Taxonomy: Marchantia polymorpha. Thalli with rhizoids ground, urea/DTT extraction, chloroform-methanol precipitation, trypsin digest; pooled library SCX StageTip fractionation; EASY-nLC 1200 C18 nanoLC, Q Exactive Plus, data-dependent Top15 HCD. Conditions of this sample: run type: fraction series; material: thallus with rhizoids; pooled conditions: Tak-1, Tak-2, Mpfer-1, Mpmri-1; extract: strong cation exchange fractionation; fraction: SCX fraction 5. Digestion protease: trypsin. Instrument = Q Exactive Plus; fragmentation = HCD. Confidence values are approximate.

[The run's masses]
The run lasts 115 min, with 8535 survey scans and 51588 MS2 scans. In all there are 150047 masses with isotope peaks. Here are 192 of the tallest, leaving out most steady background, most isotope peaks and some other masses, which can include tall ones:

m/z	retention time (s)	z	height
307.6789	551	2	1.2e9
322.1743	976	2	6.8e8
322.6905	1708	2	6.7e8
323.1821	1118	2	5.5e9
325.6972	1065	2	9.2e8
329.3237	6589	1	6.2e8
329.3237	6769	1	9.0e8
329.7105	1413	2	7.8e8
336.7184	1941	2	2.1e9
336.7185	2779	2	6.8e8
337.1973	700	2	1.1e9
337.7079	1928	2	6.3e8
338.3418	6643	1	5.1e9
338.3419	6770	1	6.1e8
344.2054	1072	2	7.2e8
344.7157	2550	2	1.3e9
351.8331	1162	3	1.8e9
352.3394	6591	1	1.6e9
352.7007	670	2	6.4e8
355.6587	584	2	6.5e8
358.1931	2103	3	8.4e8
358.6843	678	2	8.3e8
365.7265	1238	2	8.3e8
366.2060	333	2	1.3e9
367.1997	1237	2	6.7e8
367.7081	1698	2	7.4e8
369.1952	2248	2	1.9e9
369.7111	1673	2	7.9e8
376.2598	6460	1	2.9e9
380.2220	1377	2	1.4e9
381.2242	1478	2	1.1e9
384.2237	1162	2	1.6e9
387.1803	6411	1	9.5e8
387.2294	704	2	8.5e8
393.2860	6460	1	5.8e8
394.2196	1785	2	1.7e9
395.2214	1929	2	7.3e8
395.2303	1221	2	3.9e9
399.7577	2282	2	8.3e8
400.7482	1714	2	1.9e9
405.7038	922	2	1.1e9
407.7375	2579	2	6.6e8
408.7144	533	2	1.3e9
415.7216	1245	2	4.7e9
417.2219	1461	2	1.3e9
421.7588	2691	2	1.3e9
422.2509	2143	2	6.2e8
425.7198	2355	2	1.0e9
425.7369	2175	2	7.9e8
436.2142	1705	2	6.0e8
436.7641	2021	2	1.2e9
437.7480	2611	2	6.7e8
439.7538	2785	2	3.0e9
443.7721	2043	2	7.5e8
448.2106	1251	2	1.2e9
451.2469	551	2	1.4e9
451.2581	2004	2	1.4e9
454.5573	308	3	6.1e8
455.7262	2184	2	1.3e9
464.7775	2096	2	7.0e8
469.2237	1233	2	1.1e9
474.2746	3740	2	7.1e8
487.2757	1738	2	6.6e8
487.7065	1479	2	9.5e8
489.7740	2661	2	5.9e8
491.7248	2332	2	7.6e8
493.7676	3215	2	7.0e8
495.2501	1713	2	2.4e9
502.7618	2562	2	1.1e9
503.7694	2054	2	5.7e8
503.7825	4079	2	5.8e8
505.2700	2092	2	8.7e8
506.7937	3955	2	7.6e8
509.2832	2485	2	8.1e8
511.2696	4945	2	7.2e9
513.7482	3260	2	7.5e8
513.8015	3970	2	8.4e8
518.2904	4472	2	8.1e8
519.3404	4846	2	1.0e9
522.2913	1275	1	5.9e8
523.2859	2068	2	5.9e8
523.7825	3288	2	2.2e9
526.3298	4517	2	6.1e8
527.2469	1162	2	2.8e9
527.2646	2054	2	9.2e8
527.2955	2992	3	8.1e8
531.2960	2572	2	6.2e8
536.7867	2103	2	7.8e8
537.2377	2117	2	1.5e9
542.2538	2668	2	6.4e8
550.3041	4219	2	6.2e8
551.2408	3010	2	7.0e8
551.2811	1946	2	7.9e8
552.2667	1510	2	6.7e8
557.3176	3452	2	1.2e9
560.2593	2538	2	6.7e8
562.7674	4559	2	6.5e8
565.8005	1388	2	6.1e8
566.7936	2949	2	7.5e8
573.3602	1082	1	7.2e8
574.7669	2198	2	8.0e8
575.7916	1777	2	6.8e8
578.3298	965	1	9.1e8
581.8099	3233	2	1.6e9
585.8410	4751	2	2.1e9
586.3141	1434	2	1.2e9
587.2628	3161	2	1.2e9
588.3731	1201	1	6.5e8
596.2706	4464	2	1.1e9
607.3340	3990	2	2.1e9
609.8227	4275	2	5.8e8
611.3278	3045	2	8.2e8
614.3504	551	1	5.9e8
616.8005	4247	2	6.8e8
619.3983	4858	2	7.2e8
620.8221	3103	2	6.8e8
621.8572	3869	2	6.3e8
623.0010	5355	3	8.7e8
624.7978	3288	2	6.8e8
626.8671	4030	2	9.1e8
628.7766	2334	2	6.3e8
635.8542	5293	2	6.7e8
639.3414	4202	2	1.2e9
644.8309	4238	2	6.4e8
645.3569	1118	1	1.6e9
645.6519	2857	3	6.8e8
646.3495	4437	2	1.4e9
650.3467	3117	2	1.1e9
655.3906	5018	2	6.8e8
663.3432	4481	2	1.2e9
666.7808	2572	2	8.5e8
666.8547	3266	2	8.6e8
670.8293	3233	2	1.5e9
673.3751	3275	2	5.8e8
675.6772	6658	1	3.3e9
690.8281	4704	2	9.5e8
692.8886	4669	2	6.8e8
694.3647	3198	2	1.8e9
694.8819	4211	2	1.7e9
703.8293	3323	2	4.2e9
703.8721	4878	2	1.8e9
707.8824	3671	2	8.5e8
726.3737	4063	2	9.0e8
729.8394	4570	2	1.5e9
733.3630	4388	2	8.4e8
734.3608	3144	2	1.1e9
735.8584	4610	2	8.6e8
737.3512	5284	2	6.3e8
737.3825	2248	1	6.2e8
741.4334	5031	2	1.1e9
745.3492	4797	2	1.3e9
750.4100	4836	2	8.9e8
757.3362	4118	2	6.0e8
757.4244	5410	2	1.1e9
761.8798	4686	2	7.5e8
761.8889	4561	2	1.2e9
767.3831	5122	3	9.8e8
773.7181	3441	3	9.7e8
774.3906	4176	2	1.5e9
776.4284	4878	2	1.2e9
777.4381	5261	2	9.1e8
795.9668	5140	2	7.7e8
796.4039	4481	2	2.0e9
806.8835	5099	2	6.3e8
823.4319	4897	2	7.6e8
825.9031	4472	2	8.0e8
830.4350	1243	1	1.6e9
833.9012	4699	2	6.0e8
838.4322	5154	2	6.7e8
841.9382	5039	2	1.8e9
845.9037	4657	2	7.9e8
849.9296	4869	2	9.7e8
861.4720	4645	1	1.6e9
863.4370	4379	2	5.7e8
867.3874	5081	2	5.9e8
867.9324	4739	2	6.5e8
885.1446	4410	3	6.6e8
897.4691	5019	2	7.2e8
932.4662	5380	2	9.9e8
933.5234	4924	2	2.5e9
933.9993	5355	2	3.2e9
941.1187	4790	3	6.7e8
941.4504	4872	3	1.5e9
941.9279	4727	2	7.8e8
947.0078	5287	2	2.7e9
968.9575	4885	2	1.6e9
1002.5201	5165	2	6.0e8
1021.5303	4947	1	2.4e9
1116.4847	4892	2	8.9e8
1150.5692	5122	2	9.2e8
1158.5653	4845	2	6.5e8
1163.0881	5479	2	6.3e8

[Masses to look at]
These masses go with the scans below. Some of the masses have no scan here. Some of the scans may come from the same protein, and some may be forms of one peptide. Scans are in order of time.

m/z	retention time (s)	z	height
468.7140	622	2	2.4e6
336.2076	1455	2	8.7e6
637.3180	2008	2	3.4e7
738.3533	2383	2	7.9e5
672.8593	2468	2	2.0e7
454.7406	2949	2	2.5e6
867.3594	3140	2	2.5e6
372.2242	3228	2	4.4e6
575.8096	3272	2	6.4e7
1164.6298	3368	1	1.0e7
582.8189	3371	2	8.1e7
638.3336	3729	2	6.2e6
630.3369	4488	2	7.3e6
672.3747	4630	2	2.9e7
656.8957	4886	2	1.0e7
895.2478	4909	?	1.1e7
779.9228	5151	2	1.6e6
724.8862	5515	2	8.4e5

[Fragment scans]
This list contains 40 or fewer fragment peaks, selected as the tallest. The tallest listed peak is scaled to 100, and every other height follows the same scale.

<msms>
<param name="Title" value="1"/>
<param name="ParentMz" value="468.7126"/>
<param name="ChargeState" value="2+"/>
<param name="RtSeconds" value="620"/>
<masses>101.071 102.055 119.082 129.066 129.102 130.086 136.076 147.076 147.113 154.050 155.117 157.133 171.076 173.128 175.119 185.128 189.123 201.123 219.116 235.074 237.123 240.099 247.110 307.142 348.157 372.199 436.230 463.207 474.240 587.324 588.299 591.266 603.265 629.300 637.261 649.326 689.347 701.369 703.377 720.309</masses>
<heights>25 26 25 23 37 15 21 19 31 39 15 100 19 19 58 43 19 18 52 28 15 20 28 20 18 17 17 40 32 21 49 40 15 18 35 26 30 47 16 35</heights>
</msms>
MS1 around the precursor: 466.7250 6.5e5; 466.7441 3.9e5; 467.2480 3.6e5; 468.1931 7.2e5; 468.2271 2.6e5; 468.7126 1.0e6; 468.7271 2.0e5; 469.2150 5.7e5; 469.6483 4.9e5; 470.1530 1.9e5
Shortlist: unknown

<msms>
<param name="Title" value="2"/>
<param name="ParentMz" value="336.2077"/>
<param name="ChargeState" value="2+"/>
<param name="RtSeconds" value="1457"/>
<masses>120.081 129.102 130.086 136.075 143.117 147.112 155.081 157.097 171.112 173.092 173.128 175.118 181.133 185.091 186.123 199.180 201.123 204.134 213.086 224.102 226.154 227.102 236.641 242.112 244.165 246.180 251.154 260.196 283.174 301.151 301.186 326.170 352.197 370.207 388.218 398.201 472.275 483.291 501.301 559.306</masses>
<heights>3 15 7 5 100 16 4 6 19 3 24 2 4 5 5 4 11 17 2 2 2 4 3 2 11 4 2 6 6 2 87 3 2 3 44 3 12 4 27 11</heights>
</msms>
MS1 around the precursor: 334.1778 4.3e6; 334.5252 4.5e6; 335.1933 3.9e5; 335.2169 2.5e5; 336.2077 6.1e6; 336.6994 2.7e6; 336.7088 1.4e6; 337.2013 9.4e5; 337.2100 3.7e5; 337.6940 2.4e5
Shortlist:
  GLISPGK (almost certain)
Protein: Tryptophan synthase beta chain-like PALP domain-containing protein (AXG93_2543s1100, A0A176VML6)
Matched peaks:
129.102 y1-H2O
130.086 y1-NH3
143.117 a2
147.112 y1
155.081 internal-PG
157.097 internal-SP-CO
171.112 b2
173.128 internal-IS-CO
185.091 internal-SP
186.123 y2-H2O
201.123 internal-IS
204.134 y2
224.102 internal-SPG-H2O
242.112 internal-SPG
251.154 y5^2
283.174 y3-H2O
301.186 y3
370.207 y4-H2O
388.218 y4
483.291 y5-H2O
501.301 y5

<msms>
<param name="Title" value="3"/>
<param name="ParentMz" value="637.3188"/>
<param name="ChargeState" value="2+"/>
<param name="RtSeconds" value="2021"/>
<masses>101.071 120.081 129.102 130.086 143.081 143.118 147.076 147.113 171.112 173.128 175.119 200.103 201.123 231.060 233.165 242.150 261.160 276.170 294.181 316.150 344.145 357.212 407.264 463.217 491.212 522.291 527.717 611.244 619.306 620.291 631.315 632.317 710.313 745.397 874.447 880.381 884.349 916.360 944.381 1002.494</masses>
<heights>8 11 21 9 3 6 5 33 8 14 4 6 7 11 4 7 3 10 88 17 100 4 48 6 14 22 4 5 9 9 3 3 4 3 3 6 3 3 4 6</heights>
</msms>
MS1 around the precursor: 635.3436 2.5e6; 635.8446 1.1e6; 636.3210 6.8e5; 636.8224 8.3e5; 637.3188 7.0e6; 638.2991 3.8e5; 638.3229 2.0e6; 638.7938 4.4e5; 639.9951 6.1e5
Shortlist: no reliable match

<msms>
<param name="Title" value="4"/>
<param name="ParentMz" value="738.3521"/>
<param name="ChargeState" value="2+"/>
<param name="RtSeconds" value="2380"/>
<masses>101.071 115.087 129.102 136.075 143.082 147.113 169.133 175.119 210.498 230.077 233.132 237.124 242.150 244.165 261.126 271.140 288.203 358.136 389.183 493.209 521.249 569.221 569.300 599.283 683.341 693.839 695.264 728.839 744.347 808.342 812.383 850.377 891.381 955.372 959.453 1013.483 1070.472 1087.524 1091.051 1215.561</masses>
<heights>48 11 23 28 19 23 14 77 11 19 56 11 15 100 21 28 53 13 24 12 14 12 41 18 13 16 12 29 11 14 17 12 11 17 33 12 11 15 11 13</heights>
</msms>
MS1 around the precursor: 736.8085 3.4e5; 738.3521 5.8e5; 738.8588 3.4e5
Shortlist:
  M[Oxidation]LQQFENPNNPK (almost certain)
Protein: Tryptophan synthase beta chain-like PALP domain-containing protein (AXG93_2543s1100, A0A176VML6)
Matched peaks:
101.071 imm Q
129.102 y1-H2O
147.113 y1
233.132 a2
242.150 internal-LQ
244.165 y2
261.126 b2
389.183 b3
569.300 y5
599.283 y10-H2O^2
683.341 y6
812.383 y7
959.453 y8
1070.472 y9-NH3
1087.524 y9
1215.561 y10

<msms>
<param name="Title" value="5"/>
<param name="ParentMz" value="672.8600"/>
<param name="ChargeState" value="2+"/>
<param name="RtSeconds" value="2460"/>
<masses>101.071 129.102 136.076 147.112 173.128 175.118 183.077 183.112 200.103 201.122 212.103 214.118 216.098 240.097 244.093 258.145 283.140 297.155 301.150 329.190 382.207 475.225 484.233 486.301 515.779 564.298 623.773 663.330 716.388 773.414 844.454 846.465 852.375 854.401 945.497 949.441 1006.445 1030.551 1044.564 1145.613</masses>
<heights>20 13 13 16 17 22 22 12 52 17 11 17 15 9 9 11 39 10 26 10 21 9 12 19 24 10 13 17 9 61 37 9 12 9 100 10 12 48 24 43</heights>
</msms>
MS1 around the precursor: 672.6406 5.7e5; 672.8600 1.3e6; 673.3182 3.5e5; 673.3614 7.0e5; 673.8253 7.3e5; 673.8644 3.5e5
Shortlist:
  AQTVTAGTEPTLR (almost certain)
Protein: Tryptophan synthase beta chain-like PALP domain-containing protein (AXG93_2543s1100, A0A176VML6)
Matched peaks:
101.071 imm Q
173.128 internal-TV-CO
175.118 y1
183.077 b2-NH3
183.112 internal-TV-H2O
200.103 b2
201.122 internal-TV
283.140 b3-H2O
301.150 b3
382.207 b4-H2O
486.301 y4
716.388 y6
773.414 y7
844.454 y8
945.497 y9
1044.564 y10
1145.613 y11

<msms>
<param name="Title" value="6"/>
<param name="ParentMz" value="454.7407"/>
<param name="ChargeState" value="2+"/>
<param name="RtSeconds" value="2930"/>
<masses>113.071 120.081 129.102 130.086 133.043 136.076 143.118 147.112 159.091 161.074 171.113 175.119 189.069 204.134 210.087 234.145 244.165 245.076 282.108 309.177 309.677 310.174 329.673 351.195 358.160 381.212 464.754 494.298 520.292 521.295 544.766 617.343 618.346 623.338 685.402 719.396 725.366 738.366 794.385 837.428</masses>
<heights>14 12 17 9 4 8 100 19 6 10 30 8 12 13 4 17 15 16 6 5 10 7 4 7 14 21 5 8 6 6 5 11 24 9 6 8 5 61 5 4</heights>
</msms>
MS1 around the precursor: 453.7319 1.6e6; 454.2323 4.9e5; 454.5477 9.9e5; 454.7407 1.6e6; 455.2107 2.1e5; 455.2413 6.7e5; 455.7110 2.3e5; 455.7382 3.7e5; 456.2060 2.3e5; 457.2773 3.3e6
Shortlist:
  AVDEIFSK (almost certain)
Protein: NAD-dependent epimerase/dehydratase domain-containing protein (AXG93_2407s1020, A0A176W2T1)
Matched peaks:
120.081 imm F
129.102 y1-H2O
130.086 y1-NH3
143.118 a2
147.112 y1
171.113 b2
234.145 y2
245.076 internal-DE
358.160 internal-DEI
381.212 y3
494.298 y4
623.338 y5
738.366 y6
837.428 y7

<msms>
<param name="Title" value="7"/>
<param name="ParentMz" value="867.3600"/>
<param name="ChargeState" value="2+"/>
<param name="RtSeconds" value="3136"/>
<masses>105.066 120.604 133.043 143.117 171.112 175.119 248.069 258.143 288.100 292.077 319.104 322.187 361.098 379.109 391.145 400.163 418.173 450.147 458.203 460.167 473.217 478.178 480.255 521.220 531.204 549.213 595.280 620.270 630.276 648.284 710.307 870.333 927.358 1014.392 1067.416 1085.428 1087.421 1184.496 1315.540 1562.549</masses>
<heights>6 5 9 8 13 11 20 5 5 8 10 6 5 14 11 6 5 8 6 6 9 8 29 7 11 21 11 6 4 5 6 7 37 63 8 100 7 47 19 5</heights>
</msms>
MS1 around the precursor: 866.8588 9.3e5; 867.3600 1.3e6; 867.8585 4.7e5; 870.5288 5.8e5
Shortlist:
  VASC[Carbamidomethyl]MVASGC[Carbamidomethyl]DDGTFR with an M+1 precursor (almost certain)
Protein: Histone-binding protein RBBP4-like N-terminal domain-containing protein (AXG93_3857s1280, A0A176W3B6)
Matched peaks:
133.043 imm C(cam)
143.117 a2
171.112 b2
175.119 y1
248.069 internal-SC[Carbamidomethyl]
258.143 b3
292.077 internal-C[Carbamidomethyl]M
319.104 internal-ASC[Carbamidomethyl]
322.187 y2
361.098 internal-SC[Carbamidomethyl]M-H2O
379.109 internal-SC[Carbamidomethyl]M
391.145 internal-C[Carbamidomethyl]MV
400.163 b4-H2O
418.173 b4
450.147 internal-ASC[Carbamidomethyl]M
478.178 internal-SC[Carbamidomethyl]MV
480.255 y4
521.220 a5
531.204 b5-H2O
549.213 b5
595.280 y5
630.276 b6-H2O
648.284 b6
710.307 y6
870.333 y7
927.358 y8
1014.392 y9
1067.416 y10-H2O
1085.428 y10
1184.496 y11
1315.540 y12

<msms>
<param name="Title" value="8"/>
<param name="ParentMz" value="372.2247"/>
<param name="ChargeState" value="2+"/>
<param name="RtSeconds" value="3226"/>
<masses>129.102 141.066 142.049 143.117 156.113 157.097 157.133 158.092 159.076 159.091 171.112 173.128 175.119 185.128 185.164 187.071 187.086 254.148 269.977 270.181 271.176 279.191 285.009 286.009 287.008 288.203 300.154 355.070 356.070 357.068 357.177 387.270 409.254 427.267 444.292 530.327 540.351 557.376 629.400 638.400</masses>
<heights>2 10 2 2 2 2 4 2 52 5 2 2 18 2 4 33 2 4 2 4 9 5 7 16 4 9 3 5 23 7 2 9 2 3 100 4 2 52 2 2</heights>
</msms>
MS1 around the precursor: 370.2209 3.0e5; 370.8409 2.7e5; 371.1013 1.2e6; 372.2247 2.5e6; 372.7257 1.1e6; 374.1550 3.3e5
Shortlist:
  DALGVLR (almost certain)
Protein: Histone-binding protein RBBP4-like N-terminal domain-containing protein (AXG93_3857s1280, A0A176W3B6)
Matched peaks:
129.102 internal-GV-CO
143.117 internal-LG-CO
157.097 internal-GV
157.133 internal-AL-CO
158.092 y1-NH3
159.076 a2
171.112 internal-LG
175.119 y1
185.128 internal-AL
187.071 b2
270.181 internal-LGV
271.176 y2-NH3
279.191 y5^2
288.203 y2
300.154 b3
357.177 b4
387.270 y3
427.267 y4-NH3
444.292 y4
540.351 y5-NH3
557.376 y5

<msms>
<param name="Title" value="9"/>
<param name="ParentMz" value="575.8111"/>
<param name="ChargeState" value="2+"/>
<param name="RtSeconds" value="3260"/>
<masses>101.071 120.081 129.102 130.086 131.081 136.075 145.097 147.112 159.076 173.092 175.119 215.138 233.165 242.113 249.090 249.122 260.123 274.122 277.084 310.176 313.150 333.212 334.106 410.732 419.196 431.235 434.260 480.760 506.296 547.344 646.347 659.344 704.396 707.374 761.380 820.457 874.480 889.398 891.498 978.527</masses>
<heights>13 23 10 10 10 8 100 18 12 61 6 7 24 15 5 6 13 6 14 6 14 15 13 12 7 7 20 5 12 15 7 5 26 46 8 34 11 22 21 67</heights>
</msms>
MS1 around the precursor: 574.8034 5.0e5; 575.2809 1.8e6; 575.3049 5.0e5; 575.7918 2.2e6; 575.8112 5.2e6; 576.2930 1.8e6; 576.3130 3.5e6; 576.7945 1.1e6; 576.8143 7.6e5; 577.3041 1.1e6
Shortlist:
  TASALC[Carbamidomethyl]LTSVK (almost certain)
Protein: a variant or close relative of 60S ribosomal protein L7a (AXG93_3825s1270, A0A176W861)
Matched peaks:
129.102 y1-H2O
130.086 y1-NH3
131.081 internal-AS-CO
145.097 a2
147.112 y1
159.076 internal-AS
173.092 b2
215.138 internal-LT
242.113 b3-H2O
260.123 b3
274.122 internal-LC[Carbamidomethyl]
313.150 b4-H2O
333.212 y3
410.732 y7^2
434.260 y4
480.760 y9-H2O^2
547.344 y5
707.374 y6
820.457 y7
891.498 y8
978.527 y9

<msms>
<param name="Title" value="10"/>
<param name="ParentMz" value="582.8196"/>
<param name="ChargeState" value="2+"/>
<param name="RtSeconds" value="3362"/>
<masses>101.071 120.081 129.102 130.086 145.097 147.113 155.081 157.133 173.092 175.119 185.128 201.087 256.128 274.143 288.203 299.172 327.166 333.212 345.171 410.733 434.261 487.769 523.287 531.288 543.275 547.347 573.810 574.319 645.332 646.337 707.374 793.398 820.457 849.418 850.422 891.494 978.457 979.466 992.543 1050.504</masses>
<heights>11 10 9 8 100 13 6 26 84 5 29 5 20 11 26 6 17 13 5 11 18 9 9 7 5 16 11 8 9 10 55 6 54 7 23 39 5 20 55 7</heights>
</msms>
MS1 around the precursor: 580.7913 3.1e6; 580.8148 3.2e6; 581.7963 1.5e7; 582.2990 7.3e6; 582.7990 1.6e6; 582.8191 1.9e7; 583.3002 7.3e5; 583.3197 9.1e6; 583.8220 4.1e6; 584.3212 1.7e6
Shortlist:
  TATALC[Carbamidomethyl]LTSVK (almost certain)
Protein: 60S ribosomal protein L7a (AXG93_3825s1270, A0A176W861)
Matched peaks:
129.102 y1-H2O
130.086 y1-NH3
145.097 a2
147.113 y1
155.081 b2-H2O
173.092 b2
256.128 b3-H2O
327.166 b4-H2O
333.212 y3
410.733 y7^2
434.261 y4
487.769 y9-H2O^2
523.287 y10-H2O^2
547.347 y5
573.810 precursor-H2O^2
707.374 y6
820.457 y7
891.494 y8
992.543 y9
Likely interfering peptide: LAEGFNGADLR [z=2] - y1 175.119, b2 185.128, y2 288.203, y5 531.288, y6 645.332, y8 849.418, y9 978.457

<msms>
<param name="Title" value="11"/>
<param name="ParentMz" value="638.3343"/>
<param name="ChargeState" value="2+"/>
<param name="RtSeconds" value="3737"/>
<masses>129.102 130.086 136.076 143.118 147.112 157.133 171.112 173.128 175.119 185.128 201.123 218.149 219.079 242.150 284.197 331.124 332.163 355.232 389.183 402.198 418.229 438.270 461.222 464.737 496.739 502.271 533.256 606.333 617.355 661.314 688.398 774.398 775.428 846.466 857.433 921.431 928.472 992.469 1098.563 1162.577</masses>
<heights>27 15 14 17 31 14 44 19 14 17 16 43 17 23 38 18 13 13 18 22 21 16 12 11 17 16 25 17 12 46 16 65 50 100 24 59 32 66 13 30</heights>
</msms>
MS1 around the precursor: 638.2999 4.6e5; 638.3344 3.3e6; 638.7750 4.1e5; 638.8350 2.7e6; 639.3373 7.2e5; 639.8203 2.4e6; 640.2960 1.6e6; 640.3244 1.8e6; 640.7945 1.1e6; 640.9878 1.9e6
Shortlist:
  IGLAM[Oxidation]IQDAEAK (almost certain)
Protein: Tryptophan synthase beta chain-like PALP domain-containing protein (AXG93_2543s1100, A0A176VML6)
Matched peaks:
129.102 y1-H2O
130.086 y1-NH3
143.118 a2
147.112 y1
157.133 internal-LA-CO
171.112 b2
185.128 internal-LA
201.123 y2-NH3
218.149 y2
219.079 internal-AM[Oxidation]
242.150 internal-IQ
284.197 b3
332.163 internal-LAM[Oxidation]
355.232 b4
389.183 internal-M[Oxidation]IQ
418.229 y4
438.270 b5-CH4SO
461.222 y8^2
464.737 y9-CH4SO^2
496.739 y9^2
502.271 b5
533.256 y5
606.333 precursor-CH4SO^2
661.314 y6
774.398 y7
857.433 y8-CH4SO
921.431 y8
928.472 y9-CH4SO
992.469 y9
1162.577 y11

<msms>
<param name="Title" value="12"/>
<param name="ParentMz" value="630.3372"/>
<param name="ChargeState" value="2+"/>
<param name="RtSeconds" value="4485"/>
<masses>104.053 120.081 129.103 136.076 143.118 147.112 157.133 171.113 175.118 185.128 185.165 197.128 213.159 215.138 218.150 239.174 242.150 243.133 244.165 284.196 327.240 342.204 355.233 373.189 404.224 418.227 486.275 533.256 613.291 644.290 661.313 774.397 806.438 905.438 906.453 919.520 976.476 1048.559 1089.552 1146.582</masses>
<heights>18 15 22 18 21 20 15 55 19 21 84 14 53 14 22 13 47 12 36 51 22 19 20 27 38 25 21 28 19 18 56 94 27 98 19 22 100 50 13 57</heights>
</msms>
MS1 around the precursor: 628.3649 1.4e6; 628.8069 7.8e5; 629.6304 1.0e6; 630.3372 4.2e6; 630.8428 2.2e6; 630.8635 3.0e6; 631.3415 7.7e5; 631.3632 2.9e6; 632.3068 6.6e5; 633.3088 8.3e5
Compared with scan 11, this peptide measures about 15.99 Da lighter. The peaks in common include that scan's b3, b4, y1, y2, y4, y5, y6 and y7. Shifted by that mass: scan 11's b5 to 486.275, y8 to 905.438, y9 to 976.476, y11 to 1146.582.
Shortlist:
  IGLAMIQDAEAK (almost certain)
Protein: Tryptophan synthase beta chain-like PALP domain-containing protein (AXG93_2543s1100, A0A176VML6)
Matched peaks:
104.053 imm M
129.103 y1-H2O
143.118 a2
147.112 y1
157.133 internal-LA-CO
171.113 b2
185.128 internal-LA
218.150 y2
242.150 internal-IQ
284.196 b3
327.240 a4
355.233 b4
373.189 internal-MIQ
418.227 y4
486.275 b5
533.256 y5
644.290 y6-NH3
661.313 y6
774.397 y7
905.438 y8
976.476 y9
1089.552 y10
1146.582 y11
Likely interfering peptide: VIELGYTQIPK [z=2] - b2 213.159, y2 244.165, b3 342.204, y7 806.438, y8 919.520, y9 1048.559

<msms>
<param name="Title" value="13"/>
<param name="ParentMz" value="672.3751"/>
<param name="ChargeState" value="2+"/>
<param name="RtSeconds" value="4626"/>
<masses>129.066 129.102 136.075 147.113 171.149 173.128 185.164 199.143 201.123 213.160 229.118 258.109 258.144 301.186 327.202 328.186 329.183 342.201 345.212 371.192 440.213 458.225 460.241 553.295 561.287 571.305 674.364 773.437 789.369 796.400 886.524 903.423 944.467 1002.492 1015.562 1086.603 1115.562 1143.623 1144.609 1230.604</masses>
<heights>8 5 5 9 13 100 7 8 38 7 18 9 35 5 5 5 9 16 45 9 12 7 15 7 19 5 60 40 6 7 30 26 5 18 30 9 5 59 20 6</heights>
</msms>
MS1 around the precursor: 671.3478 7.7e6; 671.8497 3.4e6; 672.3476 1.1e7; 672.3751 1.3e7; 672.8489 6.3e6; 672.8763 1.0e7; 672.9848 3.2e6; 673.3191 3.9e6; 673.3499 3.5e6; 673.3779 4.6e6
Shortlist:
  SLGAELVLTDPTK (almost certain)
Protein: Tryptophan synthase beta chain-like PALP domain-containing protein (AXG93_2543s1100, A0A176VML6)
Matched peaks:
129.066 internal-GA
129.102 y1-H2O
147.113 y1
173.128 a2
185.164 internal-LV-CO
201.123 b2
213.160 internal-LV
258.109 internal-GAE
258.144 b3
301.186 a4
327.202 y3-H2O
328.186 y3-NH3
329.183 b4
345.212 y3
371.192 internal-LGAE
440.213 b5-H2O
458.225 b5
460.241 y4
553.295 b6-H2O
561.287 y5
571.305 b6
674.364 y6
773.437 y7
886.524 y8
1015.562 y9
1086.603 y10
1143.623 y11
Likely interfering peptide: IDIVNDPMEAVK [z=2] - b2 229.118, b3 342.201, y8 903.423, y9 1002.492, y11 1230.604

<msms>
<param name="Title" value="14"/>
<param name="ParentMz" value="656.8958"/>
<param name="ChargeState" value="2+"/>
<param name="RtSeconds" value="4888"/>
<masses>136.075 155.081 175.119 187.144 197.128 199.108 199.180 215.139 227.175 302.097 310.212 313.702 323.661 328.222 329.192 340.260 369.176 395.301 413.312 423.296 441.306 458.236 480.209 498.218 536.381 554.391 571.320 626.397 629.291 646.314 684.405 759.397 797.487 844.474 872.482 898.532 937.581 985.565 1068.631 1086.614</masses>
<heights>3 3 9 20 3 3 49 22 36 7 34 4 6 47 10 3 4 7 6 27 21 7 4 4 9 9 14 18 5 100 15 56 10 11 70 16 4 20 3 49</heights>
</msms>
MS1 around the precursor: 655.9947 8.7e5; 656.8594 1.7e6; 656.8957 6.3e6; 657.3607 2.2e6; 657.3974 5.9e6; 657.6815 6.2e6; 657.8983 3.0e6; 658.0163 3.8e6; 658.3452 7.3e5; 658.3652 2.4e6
Shortlist:
  LITIIIPSTGER (almost certain)
Protein: Tryptophan synthase beta chain-like PALP domain-containing protein (AXG93_2543s1100, A0A176VML6)
Matched peaks:
175.119 y1
187.144 internal-IT-CO
197.128 internal-IT-H2O
199.180 a2
215.139 internal-IT
227.175 b2
310.212 b3-H2O
323.661 y6^2
328.222 b3
340.260 internal-III
413.312 a4
423.296 b4-H2O
441.306 b4
536.381 b5-H2O
554.391 b5
629.291 y6-NH3
646.314 y6
759.397 y7
872.482 y8
985.565 y9
1086.614 y10

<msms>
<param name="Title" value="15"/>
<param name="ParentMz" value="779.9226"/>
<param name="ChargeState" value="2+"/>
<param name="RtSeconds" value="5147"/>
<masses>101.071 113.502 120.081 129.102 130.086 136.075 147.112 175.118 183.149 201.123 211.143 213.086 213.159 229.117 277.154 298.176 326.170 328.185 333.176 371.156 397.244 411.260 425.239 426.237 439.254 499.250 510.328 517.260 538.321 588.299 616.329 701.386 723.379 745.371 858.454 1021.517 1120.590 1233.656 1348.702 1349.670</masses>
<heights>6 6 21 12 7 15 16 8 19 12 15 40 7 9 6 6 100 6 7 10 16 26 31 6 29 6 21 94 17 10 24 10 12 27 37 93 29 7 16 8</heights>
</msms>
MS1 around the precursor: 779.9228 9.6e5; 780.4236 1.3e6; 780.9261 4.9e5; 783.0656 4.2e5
Shortlist:
  LPDLVYLEVPSGEK (almost certain)
Protein: ARID domain-containing protein (AXG93_3817s1340, A0A176W1Z8)
Matched peaks:
129.102 y1-H2O
130.086 y1-NH3
136.075 imm Y
147.112 y1
183.149 a2
201.123 internal-DL-CO
211.143 b2
213.086 internal-PD
213.159 internal-LV
229.117 internal-DL
277.154 internal-YL
298.176 a3
326.170 b3
328.185 internal-DLV
333.176 y3
371.156 internal-PSGE
411.260 a4
425.239 internal-PDLV
439.254 b4
499.250 y5-H2O
510.328 a5
517.260 y5
538.321 b5
588.299 internal-PDLVY
616.329 y6
701.386 b6
723.379 y13^2
745.371 y7
858.454 y8
1021.517 y9
1120.590 y10
1348.702 y12

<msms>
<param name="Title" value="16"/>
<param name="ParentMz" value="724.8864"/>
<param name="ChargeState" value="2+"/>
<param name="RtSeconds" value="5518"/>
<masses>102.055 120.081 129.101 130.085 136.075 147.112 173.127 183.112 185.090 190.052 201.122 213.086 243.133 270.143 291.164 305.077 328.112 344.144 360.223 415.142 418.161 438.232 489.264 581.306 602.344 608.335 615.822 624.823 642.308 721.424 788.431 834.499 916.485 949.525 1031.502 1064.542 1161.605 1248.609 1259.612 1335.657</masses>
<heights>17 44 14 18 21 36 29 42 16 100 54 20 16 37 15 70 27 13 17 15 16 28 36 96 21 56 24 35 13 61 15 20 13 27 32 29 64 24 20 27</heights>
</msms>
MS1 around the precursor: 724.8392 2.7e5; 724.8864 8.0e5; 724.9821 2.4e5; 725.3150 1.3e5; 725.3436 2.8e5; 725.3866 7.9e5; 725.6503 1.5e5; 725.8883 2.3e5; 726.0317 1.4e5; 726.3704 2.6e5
Shortlist:
  ISSPDDILGLFGSK (almost certain)
Protein: ARID domain-containing protein (AXG93_3817s1340, A0A176W1Z8)
Matched peaks:
120.081 imm F
129.101 y1-H2O
130.085 y1-NH3
147.112 y1
173.127 a2
183.112 b2-H2O
185.090 internal-SP
201.122 b2
213.086 internal-PD
270.143 b3-H2O
291.164 y3
328.112 internal-PDD
344.144 internal-DDI
415.142 internal-SPDD
438.232 y4
581.306 y11^2
608.335 y6
615.822 y12-H2O^2
624.823 y12^2
721.424 y7
834.499 y8
949.525 y9
1064.542 y10
1161.605 y11
1335.657 y13

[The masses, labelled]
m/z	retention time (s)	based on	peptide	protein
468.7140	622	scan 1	no label	-
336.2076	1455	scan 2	GLISPGK	Tryptophan synthase beta chain-like PALP domain-containing protein (A0A176VML6)
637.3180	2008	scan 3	no label	-
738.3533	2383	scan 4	M[Oxidation]LQQFENPNNPK	Tryptophan synthase beta chain-like PALP domain-containing protein (A0A176VML6)
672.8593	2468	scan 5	AQTVTAGTEPTLR	Tryptophan synthase beta chain-like PALP domain-containing protein (A0A176VML6)
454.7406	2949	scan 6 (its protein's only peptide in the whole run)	AVDEIFSK	NAD-dependent epimerase/dehydratase domain-containing protein (A0A176W2T1) (rests on one peptide)
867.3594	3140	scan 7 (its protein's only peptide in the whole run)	VASC[Carbamidomethyl]MVASGC[Carbamidomethyl]DDGTFR with an M+1 precursor	Histone-binding protein RBBP4-like N-terminal domain-containing protein (A0A176W3B6) (rests on one peptide)
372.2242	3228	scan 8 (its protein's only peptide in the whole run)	DALGVLR	Histone-binding protein RBBP4-like N-terminal domain-containing protein (A0A176W3B6) (rests on one peptide)
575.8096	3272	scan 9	TASALC[Carbamidomethyl]LTSVK	a variant or close relative of 60S ribosomal protein L7a (A0A176W861)
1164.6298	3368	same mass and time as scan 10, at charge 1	TATALC[Carbamidomethyl]LTSVK	60S ribosomal protein L7a (A0A176W861)
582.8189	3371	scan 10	TATALC[Carbamidomethyl]LTSVK	60S ribosomal protein L7a (A0A176W861)
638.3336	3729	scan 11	IGLAM[Oxidation]IQDAEAK	Tryptophan synthase beta chain-like PALP domain-containing protein (A0A176VML6)
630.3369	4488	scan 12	IGLAMIQDAEAK	Tryptophan synthase beta chain-like PALP domain-containing protein (A0A176VML6)
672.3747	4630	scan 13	SLGAELVLTDPTK	Tryptophan synthase beta chain-like PALP domain-containing protein (A0A176VML6)
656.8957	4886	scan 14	LITIIIPSTGER	Tryptophan synthase beta chain-like PALP domain-containing protein (A0A176VML6)
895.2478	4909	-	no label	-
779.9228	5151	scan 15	LPDLVYLEVPSGEK	ARID domain-containing protein (A0A176W1Z8)
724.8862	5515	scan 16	ISSPDDILGLFGSK	ARID domain-containing protein (A0A176W1Z8)

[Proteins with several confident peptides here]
- Scans 2, 4, 5, 11, 12, 13 and 14: 6 peptides of Tryptophan synthase beta chain-like PALP domain-containing protein (AXG93_2543s1100, A0A176VML6). These scans cover residues 49-61, 108-126, 170-182, 203-214 and 349-360 of its 381 residues.
- Scans 7 and 8: 2 peptides of Histone-binding protein RBBP4-like N-terminal domain-containing protein (AXG93_3857s1280, A0A176W3B6). These scans cover residues 154-160 and 413-428 of its 555 residues.
- Scans 9 and 10: 2 peptides of 60S ribosomal protein L7a (AXG93_3825s1270, A0A176W861) or of its close relatives.
- Scans 15 and 16: 2 peptides of ARID domain-containing protein (AXG93_3817s1340, A0A176W1Z8). These scans cover residues 134-161 of its 864 residues.